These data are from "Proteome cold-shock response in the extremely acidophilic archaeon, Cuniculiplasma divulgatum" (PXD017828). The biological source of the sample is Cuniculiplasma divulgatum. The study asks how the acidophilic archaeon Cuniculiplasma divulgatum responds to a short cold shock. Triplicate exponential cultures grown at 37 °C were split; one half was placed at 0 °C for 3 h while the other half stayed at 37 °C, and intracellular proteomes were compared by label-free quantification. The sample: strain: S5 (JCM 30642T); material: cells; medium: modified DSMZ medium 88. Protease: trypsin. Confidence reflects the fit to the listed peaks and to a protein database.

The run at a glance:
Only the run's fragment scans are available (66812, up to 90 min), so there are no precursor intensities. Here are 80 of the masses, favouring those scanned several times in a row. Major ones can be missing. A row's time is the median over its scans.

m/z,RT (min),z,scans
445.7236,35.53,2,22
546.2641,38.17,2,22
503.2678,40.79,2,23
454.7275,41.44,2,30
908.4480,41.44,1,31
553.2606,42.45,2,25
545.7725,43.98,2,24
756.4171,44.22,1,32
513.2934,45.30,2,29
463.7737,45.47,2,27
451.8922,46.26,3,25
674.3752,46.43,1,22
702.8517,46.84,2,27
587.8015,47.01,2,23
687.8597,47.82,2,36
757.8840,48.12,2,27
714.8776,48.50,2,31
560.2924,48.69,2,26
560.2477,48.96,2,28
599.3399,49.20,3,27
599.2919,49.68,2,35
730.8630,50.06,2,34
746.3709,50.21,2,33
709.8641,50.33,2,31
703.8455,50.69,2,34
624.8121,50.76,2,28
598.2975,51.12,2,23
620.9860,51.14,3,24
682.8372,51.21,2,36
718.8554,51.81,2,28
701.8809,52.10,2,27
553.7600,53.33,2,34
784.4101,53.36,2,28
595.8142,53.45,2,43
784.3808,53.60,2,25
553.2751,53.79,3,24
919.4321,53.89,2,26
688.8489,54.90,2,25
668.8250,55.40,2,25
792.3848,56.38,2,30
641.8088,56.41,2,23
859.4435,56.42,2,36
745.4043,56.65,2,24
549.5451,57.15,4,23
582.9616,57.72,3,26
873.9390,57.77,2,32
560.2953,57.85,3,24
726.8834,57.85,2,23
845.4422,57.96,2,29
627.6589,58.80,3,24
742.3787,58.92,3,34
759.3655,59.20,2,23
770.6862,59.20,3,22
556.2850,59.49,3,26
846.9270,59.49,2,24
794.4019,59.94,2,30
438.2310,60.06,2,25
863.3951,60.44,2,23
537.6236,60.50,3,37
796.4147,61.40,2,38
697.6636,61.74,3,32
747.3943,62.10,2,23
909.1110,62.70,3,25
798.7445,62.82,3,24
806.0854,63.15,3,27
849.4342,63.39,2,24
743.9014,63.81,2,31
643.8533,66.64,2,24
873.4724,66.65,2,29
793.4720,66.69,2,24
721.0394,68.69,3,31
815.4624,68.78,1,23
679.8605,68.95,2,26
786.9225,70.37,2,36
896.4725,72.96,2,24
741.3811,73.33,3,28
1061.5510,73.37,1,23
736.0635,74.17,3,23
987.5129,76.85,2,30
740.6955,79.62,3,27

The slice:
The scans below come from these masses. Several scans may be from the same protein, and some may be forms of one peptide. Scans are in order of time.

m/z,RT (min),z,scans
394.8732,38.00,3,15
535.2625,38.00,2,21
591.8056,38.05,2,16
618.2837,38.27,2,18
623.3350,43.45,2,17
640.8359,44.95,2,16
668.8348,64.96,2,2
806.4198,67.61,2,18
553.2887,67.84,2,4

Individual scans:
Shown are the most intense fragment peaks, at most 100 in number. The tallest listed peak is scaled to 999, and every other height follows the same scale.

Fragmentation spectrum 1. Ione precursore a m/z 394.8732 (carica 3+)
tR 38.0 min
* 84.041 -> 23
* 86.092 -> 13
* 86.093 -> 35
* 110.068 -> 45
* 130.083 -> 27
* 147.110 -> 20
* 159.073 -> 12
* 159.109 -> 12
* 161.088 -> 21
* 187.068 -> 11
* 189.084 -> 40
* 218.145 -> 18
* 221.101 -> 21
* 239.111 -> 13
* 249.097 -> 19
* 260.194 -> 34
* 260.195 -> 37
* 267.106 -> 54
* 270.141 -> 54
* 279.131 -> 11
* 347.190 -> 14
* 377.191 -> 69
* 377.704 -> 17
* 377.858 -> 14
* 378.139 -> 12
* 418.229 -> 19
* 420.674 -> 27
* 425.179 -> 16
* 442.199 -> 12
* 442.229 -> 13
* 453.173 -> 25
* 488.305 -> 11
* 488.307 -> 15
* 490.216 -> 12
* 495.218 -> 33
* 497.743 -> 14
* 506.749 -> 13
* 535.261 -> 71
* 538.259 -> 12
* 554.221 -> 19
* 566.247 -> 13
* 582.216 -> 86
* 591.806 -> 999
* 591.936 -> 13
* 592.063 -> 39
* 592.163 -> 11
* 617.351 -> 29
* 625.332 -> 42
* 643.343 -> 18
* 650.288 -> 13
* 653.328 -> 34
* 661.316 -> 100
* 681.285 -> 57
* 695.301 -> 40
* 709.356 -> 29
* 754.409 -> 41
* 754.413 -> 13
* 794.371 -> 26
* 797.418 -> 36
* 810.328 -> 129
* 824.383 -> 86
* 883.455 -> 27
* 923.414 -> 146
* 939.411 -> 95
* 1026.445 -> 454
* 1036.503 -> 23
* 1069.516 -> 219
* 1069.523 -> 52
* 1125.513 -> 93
Putative IDs:
1. IGEEHEVEIK, probability 0.99
Marked peaks:
260.195 y(2)
377.704 y(6)^2
442.229 y(7)^2
488.307 y(4)
497.743 y(8)-H2O^2
506.749 y(8)^2
535.261 y(9)^2
538.259 a(5)
566.247 b(5)
591.806 precursor^2
617.351 y(5)
695.301 b(6)
754.409 y(6)
794.371 b(7)
883.455 y(7)
923.414 b(8)
1036.503 b(9)
1069.516 y(9)

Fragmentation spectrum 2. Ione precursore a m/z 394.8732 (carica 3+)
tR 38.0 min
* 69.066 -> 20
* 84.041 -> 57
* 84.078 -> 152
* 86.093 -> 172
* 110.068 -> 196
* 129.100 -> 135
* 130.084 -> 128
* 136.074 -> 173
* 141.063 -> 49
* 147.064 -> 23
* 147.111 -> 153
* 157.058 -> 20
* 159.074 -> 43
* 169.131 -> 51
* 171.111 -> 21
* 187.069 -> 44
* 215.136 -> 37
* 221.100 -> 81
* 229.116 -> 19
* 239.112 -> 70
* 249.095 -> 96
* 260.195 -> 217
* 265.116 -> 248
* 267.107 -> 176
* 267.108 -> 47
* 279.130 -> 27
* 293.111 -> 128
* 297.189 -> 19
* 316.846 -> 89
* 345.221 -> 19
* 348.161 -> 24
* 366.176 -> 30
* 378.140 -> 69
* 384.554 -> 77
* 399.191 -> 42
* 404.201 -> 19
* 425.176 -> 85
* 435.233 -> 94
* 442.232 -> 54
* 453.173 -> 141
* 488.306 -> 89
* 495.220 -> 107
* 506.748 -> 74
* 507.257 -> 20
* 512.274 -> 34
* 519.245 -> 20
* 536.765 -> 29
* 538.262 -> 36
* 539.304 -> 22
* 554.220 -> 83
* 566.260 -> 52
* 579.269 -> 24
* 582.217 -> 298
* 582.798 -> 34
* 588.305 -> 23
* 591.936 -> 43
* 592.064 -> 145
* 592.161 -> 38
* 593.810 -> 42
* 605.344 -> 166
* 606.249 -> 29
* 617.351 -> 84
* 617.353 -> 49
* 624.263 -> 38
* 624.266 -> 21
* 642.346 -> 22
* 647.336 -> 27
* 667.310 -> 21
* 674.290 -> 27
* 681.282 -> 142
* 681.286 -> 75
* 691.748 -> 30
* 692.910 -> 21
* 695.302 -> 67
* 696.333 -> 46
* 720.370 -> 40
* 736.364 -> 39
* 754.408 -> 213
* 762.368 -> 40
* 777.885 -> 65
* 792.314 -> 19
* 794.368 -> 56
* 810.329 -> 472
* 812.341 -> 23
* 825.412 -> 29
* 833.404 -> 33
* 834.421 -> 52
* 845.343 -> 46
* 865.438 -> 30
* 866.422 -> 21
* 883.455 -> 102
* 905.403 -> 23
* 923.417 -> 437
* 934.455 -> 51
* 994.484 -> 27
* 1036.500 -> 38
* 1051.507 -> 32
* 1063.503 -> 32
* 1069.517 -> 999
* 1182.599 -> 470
The same precursor as scan 1 and at about the same time. Recurring here: that scan's y(2), y(4), y(5), y(6), y(7), y(7)^2, y(8)^2 and y(9).
Putative IDs:
1. IGEEHEVEIK, probability 0.99
Marked peaks:
130.084 y(1)-NH3
147.111 y(1)
171.111 b(2)
260.195 y(2)
366.176 internal HEV
442.232 y(7)^2
453.173 internal GEEH
488.306 y(4)
495.220 internal EHEV
506.748 y(8)^2
538.262 a(5)
566.260 b(5)
617.351 y(5)
695.302 b(6)
754.408 y(6)
794.368 b(7)
865.438 y(7)-H2O
866.422 y(7)-NH3
883.455 y(7)
905.403 b(8)-H2O
923.417 b(8)
994.484 y(8)-H2O
1036.500 b(9)
1051.507 y(9)-H2O
1069.517 y(9)
1182.599 precursor

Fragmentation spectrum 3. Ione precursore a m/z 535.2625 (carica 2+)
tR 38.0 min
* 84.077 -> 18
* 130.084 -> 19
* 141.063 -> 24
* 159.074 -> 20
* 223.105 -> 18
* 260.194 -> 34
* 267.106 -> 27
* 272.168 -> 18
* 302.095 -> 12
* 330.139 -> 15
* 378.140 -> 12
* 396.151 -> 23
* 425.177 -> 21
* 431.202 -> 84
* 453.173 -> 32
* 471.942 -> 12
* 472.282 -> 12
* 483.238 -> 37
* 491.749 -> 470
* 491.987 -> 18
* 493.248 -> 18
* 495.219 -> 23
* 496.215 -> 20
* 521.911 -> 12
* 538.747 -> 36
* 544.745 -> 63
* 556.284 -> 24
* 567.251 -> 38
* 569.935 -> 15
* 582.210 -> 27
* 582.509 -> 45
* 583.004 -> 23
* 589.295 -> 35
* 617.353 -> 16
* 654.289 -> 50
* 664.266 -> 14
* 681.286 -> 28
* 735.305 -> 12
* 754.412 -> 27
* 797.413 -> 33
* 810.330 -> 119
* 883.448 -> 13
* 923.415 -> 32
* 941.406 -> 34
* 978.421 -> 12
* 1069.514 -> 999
Relative to scan 1, this peptide measures about 113.09 Da lighter. Recurring here: that scan's y(2), y(5), y(6) and y(7). Moved by the same mass: that scan's b(7) to 681.286 (b(6) here), b(8) to 810.330 (b(7) here), b(9) to 923.415 (b(8) here).
Putative IDs:
1. GEEHEVEIK, probability 0.90
Marked peaks:
130.084 y(1)-NH3
159.074 a(2)
260.194 y(2)
425.177 a(4)
453.173 b(4)
617.353 y(5)
681.286 b(6)
754.412 y(6)
810.330 b(7)
883.448 y(7)
923.415 b(8)
1069.514 precursor

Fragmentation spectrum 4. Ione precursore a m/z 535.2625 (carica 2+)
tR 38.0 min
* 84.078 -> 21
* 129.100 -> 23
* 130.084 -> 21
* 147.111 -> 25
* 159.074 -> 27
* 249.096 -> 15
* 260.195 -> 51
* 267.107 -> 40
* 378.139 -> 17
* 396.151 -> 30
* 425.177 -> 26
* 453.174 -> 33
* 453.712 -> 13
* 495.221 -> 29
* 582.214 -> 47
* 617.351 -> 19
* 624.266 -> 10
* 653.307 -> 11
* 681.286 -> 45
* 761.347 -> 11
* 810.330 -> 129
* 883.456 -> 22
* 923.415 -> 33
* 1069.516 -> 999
The same precursor as scan 3 and at about the same time. Shared peaks include that scan's b(4), b(6), b(7), b(8), y(2), y(5) and y(7).
Putative IDs:
1. GEEHEVEIK, probability 0.99
Marked peaks:
130.084 y(1)-NH3
147.111 y(1)
159.074 a(2)
260.195 y(2)
378.139 internal EEH-H2O
396.151 internal EEH
425.177 a(4)
453.174 b(4)
495.221 internal EHEV
582.214 b(5)
617.351 y(5)
681.286 b(6)
810.330 b(7)
883.456 y(7)
923.415 b(8)
1069.516 precursor

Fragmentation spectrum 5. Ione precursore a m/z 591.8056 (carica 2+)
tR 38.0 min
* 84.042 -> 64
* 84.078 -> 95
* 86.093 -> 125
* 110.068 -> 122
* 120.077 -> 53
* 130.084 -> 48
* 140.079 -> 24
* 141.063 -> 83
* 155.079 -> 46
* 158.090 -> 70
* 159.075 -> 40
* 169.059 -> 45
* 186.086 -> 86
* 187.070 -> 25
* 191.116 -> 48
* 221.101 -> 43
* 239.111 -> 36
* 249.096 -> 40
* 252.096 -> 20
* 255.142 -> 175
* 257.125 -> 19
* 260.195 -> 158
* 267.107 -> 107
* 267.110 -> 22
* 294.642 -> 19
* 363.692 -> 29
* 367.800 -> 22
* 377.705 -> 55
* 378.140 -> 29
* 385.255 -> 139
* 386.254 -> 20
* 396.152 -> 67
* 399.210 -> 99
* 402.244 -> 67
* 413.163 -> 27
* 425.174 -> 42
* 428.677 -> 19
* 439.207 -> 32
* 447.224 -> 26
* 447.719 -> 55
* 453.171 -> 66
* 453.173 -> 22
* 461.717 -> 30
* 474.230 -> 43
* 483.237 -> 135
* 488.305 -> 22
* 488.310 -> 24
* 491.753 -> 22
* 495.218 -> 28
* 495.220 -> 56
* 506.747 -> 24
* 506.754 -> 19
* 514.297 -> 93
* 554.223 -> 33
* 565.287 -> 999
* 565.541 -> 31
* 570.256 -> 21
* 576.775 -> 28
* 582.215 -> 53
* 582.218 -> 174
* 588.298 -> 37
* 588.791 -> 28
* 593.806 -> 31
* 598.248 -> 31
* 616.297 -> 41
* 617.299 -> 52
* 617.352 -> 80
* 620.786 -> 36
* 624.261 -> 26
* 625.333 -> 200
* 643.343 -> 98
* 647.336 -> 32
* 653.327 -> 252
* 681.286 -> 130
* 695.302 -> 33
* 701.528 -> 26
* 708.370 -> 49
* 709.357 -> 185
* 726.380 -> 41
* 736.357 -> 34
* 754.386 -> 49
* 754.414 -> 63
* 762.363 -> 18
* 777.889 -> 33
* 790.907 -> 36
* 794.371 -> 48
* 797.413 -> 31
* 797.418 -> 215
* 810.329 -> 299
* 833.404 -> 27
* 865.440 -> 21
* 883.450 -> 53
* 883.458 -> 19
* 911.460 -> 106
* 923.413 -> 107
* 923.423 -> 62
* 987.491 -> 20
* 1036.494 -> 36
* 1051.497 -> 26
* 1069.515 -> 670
The same neutral mass as scan 1, in a different charge state and at about the same time. The peaks in common include that scan's y(2), y(4), y(5), y(6), y(6)^2, y(7), y(8)^2 and y(9).
Putative IDs:
1. IGEEHEVEIK, probability 0.99
Marked peaks:
110.068 Imm-H
130.084 y(1)-NH3
260.195 y(2)
377.705 y(6)^2
378.140 internal EEH-H2O
396.152 internal EEH
453.173 internal GEEH
488.310 y(4)
495.220 internal EHEV
506.754 y(8)^2
617.352 y(5)
695.302 b(6)
754.414 y(6)
794.371 b(7)
865.440 y(7)-H2O
883.450 y(7)
923.413 b(8)
1036.494 b(9)
1051.497 y(9)-H2O
1069.515 y(9)

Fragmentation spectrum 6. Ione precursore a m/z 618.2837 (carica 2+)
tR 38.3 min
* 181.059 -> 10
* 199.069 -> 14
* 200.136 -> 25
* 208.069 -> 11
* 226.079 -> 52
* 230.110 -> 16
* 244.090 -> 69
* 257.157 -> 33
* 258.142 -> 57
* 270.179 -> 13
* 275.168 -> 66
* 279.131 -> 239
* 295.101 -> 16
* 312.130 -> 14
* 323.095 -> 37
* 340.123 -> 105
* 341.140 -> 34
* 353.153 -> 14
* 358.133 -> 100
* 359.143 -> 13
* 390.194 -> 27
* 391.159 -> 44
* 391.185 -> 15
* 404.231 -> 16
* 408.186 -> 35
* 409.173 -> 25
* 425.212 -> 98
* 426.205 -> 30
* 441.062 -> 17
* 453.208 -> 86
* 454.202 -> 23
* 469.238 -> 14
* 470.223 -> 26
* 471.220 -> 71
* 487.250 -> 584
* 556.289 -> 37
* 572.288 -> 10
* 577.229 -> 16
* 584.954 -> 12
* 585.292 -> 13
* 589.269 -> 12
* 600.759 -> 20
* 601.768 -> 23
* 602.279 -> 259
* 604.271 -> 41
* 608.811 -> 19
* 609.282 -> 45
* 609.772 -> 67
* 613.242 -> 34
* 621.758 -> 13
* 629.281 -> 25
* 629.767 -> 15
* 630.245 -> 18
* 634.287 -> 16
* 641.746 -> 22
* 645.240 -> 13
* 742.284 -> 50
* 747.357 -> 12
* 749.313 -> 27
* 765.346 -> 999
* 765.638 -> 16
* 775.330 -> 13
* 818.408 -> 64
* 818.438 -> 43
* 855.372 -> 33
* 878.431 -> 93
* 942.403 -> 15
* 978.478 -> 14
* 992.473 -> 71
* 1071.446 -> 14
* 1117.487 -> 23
Putative IDs:
1. ENNIYDPDQK, probability 0.99
Marked peaks:
226.079 b(2)-H2O
244.090 b(2)
258.142 y(2)-NH3
275.168 y(2)
340.123 b(3)-H2O
358.133 b(3)
390.194 y(3)
453.208 b(4)-H2O
454.202 b(4)-NH3
469.238 y(4)-H2O
470.223 y(4)-NH3
471.220 b(4)
487.250 y(4)
602.279 y(5)
609.282 precursor-H2O^2
609.772 precursor-NH3^2
634.287 b(5)
749.313 b(6)
765.346 y(6)
878.431 y(7)
992.473 y(8)
1071.446 b(9)-H2O

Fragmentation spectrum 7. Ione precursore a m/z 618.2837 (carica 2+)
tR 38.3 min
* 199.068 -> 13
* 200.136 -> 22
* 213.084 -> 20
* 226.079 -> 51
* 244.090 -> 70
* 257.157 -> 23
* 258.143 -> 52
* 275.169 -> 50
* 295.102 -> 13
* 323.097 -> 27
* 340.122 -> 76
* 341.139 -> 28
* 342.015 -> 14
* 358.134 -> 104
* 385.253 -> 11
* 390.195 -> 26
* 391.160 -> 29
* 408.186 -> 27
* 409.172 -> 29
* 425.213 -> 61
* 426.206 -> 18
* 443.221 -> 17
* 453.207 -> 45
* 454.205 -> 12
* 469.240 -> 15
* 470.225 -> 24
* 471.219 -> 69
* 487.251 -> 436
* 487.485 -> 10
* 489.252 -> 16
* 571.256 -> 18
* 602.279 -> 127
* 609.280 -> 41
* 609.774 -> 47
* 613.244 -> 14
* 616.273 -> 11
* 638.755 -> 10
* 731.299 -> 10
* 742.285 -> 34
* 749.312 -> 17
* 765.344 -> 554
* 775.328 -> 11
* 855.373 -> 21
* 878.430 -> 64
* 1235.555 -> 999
Same precursor as scan 6 and at about the same time. Recurring here: scan 6's b(4), b(6), y(2), y(3), y(4), y(5), y(6) and y(7).
Putative IDs:
1. ENNIYDPDQK, probability 0.99
Marked peaks:
226.079 b(2)-H2O
244.090 b(2)
258.143 y(2)-NH3
275.169 y(2)
340.122 b(3)-H2O
358.134 b(3)
390.195 y(3)
443.221 a(4)
453.207 b(4)-H2O
469.240 y(4)-H2O
470.225 y(4)-NH3
471.219 b(4)
487.251 y(4)
602.279 y(5)
609.280 precursor-H2O^2
609.774 precursor-NH3^2
616.273 b(5)-H2O
731.299 b(6)-H2O
749.312 b(6)
765.344 y(6)
878.430 y(7)
1235.555 precursor

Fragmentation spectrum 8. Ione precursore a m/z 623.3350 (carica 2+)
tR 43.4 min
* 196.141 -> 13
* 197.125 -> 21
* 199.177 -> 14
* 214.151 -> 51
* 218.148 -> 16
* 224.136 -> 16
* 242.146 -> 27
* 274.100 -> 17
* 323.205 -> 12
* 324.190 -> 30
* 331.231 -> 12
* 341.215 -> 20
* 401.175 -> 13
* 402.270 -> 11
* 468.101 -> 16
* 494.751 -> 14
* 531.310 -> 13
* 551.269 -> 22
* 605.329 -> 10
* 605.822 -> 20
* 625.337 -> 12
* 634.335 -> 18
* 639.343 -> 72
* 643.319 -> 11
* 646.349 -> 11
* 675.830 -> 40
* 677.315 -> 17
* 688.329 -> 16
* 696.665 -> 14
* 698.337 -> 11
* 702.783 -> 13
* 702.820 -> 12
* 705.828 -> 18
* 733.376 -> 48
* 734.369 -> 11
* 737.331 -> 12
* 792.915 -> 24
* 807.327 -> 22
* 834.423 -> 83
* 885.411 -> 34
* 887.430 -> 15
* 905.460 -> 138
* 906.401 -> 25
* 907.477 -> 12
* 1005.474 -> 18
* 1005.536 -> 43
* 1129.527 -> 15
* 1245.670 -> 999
Putative IDs:
1. QLVATSDEALAK, probability 0.99
Marked peaks:
214.151 a(2)
218.148 y(2)
224.136 b(2)-H2O
242.146 b(2)
323.205 b(3)-H2O
324.190 b(3)-NH3
331.231 y(3)
341.215 b(3)
402.270 y(4)
531.310 y(5)
646.349 y(6)
698.337 b(7)-NH3
733.376 y(7)
834.423 y(8)
887.430 y(9)-H2O
905.460 y(9)

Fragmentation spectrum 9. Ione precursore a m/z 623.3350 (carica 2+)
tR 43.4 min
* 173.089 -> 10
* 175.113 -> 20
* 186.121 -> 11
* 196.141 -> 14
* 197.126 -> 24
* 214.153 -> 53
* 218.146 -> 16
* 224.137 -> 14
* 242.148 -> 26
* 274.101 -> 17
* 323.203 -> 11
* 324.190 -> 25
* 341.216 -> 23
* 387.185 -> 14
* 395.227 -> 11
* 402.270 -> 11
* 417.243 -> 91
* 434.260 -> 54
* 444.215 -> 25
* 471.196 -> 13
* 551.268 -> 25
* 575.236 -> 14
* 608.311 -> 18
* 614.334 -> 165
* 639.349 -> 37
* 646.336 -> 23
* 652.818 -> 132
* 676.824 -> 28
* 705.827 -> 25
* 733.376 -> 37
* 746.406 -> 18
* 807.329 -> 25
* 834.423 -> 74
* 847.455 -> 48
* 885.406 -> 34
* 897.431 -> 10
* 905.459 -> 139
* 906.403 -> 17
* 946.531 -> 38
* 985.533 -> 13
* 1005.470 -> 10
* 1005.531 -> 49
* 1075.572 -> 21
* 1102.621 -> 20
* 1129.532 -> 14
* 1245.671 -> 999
Same precursor as scan 8 and at about the same time. Recurring here: that scan's b(2), b(3), y(2), y(4), y(6), y(7), y(8) and y(9).
Putative IDs:
1. QLVATSDEALAK, probability 0.99
Marked peaks:
214.153 a(2)
218.146 y(2)
224.137 b(2)-H2O
242.148 b(2)
323.203 b(3)-H2O
324.190 b(3)-NH3
341.216 b(3)
395.227 b(4)-NH3
402.270 y(4)
614.334 precursor-H2O^2
646.336 y(6)
733.376 y(7)
834.423 y(8)
897.431 b(9)-H2O
905.459 y(9)
1245.671 precursor

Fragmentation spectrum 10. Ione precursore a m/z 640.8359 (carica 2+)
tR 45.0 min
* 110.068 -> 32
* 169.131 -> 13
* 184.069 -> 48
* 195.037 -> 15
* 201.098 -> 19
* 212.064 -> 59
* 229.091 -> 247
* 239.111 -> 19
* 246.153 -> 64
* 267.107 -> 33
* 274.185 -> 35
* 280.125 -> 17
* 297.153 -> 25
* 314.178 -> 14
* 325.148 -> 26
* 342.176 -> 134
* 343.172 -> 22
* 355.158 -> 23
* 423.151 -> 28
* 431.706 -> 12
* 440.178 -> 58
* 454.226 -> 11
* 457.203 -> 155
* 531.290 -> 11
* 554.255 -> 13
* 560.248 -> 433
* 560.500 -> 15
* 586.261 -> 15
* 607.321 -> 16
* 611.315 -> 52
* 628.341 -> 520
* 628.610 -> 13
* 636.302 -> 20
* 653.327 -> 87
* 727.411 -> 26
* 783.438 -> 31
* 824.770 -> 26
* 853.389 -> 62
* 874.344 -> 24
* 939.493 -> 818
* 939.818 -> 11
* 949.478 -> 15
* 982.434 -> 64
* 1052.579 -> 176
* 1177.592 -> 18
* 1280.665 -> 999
Putative IDs:
1. NNIDPVPGAEVR, probability 0.99
Marked peaks:
201.098 a(2)
212.064 b(2)-NH3
229.091 b(2)
274.185 y(2)
314.178 a(3)
325.148 b(3)-NH3
342.176 b(3)
355.158 internal PGAE
440.178 b(4)-NH3
454.226 internal PGAEV
457.203 b(4)
531.290 y(5)
554.255 b(5)
611.315 y(6)-NH3
628.341 y(6)
636.302 b(6)-NH3
653.327 b(6)
727.411 y(7)
939.493 y(9)
1052.579 y(10)
1280.665 precursor

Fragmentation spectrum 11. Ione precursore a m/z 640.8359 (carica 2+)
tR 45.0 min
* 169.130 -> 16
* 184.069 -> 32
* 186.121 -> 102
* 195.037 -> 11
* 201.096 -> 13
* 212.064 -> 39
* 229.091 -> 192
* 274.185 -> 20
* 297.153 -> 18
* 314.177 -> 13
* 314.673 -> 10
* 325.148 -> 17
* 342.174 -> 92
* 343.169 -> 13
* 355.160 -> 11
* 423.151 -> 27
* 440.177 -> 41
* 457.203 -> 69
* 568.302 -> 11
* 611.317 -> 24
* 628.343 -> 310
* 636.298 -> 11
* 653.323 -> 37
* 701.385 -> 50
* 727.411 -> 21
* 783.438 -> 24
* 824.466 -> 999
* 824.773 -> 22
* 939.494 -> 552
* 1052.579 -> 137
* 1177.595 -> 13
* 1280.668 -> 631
Same precursor as scan 10 and at about the same time. Recurring here: scan 10's b(3), b(4), b(6), y(2), y(6), y(7), y(9) and y(10).
Putative IDs:
1. NNIDPVPGAEVR, probability 0.99
Marked peaks:
201.096 a(2)
212.064 b(2)-NH3
229.091 b(2)
274.185 y(2)
314.177 a(3)
314.673 y(6)^2
325.148 b(3)-NH3
342.174 b(3)
355.160 internal PGAE
440.177 b(4)-NH3
457.203 b(4)
611.317 y(6)-NH3
628.343 y(6)
636.298 b(6)-NH3
653.323 b(6)
727.411 y(7)
824.466 y(8)
939.494 y(9)
1052.579 y(10)

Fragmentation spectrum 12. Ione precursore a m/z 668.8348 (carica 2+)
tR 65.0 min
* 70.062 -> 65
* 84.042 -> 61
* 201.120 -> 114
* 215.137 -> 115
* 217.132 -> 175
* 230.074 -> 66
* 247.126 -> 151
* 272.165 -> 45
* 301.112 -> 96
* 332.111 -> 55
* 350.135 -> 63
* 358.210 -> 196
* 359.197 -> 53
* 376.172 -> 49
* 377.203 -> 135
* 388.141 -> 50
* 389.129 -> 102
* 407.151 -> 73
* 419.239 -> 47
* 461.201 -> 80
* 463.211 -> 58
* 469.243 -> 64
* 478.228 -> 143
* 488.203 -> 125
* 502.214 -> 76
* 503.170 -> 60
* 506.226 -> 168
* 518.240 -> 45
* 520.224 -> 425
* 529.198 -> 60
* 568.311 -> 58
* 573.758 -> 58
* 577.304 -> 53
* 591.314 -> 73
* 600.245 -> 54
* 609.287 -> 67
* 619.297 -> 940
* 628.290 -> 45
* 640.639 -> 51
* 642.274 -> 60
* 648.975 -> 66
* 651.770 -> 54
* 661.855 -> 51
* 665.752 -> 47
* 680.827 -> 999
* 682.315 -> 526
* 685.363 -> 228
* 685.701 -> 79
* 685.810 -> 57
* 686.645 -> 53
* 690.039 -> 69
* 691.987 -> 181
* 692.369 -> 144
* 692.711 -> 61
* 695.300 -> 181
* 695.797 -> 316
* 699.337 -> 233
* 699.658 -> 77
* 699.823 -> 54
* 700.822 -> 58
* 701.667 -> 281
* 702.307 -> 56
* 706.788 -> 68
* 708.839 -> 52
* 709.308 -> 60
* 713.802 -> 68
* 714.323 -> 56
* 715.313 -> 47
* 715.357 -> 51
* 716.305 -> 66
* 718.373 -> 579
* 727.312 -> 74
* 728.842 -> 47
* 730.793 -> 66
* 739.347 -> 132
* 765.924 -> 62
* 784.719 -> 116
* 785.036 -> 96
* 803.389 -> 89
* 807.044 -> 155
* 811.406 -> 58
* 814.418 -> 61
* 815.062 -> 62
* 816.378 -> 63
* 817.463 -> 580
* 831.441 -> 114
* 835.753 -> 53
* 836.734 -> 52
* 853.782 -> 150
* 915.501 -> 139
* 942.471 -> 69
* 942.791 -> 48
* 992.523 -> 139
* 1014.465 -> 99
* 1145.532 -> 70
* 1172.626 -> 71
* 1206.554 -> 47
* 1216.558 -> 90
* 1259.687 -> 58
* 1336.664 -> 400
Putative IDs:
1. YGEGVLVVGSEDL, probability 0.99
Marked peaks:
247.126 y(2)
350.135 b(3)
376.172 y(3)
389.129 internal GSED
407.151 b(4)
463.211 y(4)
478.228 a(5)
502.214 y(5)-H2O
506.226 b(5)
520.224 y(5)
591.314 a(6)
619.297 b(6)
718.373 b(7)
831.441 y(8)
1336.664 precursor

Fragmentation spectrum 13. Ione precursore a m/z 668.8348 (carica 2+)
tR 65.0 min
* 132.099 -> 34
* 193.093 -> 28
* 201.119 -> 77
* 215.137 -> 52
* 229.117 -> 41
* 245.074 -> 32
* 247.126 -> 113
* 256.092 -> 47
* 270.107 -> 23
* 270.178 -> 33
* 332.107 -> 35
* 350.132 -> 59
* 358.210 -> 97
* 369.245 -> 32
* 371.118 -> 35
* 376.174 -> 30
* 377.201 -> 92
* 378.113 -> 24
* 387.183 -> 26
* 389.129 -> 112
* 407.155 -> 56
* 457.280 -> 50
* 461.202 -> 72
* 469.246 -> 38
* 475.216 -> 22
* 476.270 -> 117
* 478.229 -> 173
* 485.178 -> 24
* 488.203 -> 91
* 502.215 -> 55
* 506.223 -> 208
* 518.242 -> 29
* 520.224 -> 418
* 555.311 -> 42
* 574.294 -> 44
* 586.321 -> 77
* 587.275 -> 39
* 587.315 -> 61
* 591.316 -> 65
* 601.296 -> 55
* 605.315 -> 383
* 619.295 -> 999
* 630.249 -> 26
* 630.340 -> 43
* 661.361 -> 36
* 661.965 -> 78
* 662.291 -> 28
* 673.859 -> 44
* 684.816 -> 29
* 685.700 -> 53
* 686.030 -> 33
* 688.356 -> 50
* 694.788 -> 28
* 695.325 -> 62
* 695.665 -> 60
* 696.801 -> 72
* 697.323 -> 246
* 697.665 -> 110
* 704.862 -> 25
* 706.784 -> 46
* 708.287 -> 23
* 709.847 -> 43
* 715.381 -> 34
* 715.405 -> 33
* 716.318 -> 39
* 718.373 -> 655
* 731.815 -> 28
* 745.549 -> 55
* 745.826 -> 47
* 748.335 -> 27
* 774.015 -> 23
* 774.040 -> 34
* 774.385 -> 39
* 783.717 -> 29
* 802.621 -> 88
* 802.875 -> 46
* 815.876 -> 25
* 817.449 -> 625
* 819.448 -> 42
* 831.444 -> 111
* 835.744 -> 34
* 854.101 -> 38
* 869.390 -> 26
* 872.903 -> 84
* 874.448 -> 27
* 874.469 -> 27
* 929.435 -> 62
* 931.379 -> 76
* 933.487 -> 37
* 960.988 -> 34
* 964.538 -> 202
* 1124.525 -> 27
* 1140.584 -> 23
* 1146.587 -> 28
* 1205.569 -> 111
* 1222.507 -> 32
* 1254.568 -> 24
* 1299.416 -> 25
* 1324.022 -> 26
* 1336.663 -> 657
The same precursor as scan 12 and at about the same time. The peaks in common include that scan's b(3), b(4), b(5), b(7), y(2), y(3), y(5) and y(8).
Putative IDs:
1. YGEGVLVVGSEDL, probability 0.99
Marked peaks:
229.117 y(2)-H2O
245.074 internal ED
247.126 y(2)
332.107 internal SED
350.132 b(3)
376.174 y(3)
389.129 internal GSED
407.155 b(4)
478.229 a(5)
502.215 y(5)-H2O
506.223 b(5)
520.224 y(5)
601.296 b(6)-H2O
619.295 y(6)
718.373 b(7)
817.449 b(8)
831.444 y(8)
874.469 b(9)
1205.569 b(12)
1336.663 precursor

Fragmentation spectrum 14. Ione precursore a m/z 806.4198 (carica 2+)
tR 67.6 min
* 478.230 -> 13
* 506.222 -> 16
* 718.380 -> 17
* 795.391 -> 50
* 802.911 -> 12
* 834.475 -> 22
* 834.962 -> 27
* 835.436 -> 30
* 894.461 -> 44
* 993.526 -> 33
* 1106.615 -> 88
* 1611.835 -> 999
Relative to scan 12, this peptide measures about 275.17 Da heavier. Recurring here: scan 12's b(5) and b(7). Moved by the same mass: that scan's y(5) to 795.391 (y(7) here), y(8) to 1106.615 (y(10) here).
Putative IDs:
1. YGEGVLVVGSEDLFK, probability 0.90
Marked peaks:
478.230 a(5)
506.222 b(5)
718.380 b(7)
795.391 y(7)
894.461 y(8)
993.526 y(9)
1106.615 y(10)
1611.835 precursor

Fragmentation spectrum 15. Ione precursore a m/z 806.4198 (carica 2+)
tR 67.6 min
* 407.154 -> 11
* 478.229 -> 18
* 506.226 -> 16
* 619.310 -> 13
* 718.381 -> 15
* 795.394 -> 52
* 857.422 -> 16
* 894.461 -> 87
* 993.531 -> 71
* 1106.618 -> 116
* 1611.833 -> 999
The same precursor as scan 14 and at about the same time. The peaks in common include that scan's b(5), b(7), y(7), y(8), y(9) and y(10).
Putative IDs:
1. YGEGVLVVGSEDLFK, probability 0.90
Marked peaks:
407.154 b(4)
478.229 a(5)
506.226 b(5)
619.310 b(6)
718.381 b(7)
795.394 y(7)
894.461 y(8)
993.531 y(9)
1106.618 y(10)
1611.833 precursor

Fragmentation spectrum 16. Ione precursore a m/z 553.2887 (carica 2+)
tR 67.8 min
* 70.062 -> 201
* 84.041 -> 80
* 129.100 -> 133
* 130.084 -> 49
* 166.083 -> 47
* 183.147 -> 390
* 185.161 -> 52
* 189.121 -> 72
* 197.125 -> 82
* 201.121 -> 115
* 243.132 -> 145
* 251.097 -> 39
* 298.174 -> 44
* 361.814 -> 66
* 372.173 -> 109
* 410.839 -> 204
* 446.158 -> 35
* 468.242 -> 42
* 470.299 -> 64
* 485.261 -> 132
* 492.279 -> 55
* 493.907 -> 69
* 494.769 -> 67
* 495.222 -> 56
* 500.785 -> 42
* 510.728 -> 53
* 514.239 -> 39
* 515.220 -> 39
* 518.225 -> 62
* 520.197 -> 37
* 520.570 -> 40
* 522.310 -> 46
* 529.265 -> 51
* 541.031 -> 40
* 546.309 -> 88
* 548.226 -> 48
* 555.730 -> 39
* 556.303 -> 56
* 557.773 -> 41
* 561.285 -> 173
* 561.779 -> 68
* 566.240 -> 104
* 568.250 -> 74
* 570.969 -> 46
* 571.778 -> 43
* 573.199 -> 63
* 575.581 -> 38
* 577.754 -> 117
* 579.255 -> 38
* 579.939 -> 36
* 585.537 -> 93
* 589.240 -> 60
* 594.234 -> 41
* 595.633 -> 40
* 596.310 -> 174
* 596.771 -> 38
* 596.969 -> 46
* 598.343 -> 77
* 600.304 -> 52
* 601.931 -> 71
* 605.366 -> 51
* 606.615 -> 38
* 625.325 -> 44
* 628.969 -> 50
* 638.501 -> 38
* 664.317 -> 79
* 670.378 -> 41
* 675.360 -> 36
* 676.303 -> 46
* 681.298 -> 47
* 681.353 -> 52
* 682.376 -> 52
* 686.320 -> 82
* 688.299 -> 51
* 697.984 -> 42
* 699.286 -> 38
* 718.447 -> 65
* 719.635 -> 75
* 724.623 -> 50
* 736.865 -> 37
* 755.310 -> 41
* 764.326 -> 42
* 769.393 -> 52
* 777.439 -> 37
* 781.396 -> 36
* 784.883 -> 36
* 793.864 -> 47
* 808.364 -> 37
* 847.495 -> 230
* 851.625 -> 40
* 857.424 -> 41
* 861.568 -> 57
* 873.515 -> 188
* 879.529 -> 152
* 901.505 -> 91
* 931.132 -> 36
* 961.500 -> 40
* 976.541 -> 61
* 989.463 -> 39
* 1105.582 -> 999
Putative IDs: unidentified

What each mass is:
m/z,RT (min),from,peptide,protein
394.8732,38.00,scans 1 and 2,IGEEHEVEIK,peptidylprolyl isomerase (A0A1N5VTK7)
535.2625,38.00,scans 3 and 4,GEEHEVEIK,peptidylprolyl isomerase (A0A1N5VTK7)
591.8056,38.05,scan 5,IGEEHEVEIK,peptidylprolyl isomerase (A0A1N5VTK7)
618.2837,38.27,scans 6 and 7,ENNIYDPDQK,peptidylprolyl isomerase (A0A1N5VTK7)
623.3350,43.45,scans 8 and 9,QLVATSDEALAK,peptidylprolyl isomerase (A0A1N5VTK7)
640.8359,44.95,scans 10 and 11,NNIDPVPGAEVR,peptidylprolyl isomerase (A0A1N5VTK7)
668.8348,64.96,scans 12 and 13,YGEGVLVVGSEDL,peptidylprolyl isomerase (A0A1N5VTK7)
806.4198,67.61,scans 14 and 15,YGEGVLVVGSEDLFK,peptidylprolyl isomerase (A0A1N5VTK7)
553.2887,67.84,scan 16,not assigned,-

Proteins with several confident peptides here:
- Scans 1, 2, 3, 4, 5, 6, 7, 8, 9, 10, 11, 12, 13, 14 and 15: 7 peptides of peptidylprolyl isomerase (CPM_1476, A0A1N5VTK7). These scans cover residues 20-56, 67-76 and 100-111 of its 254 residues.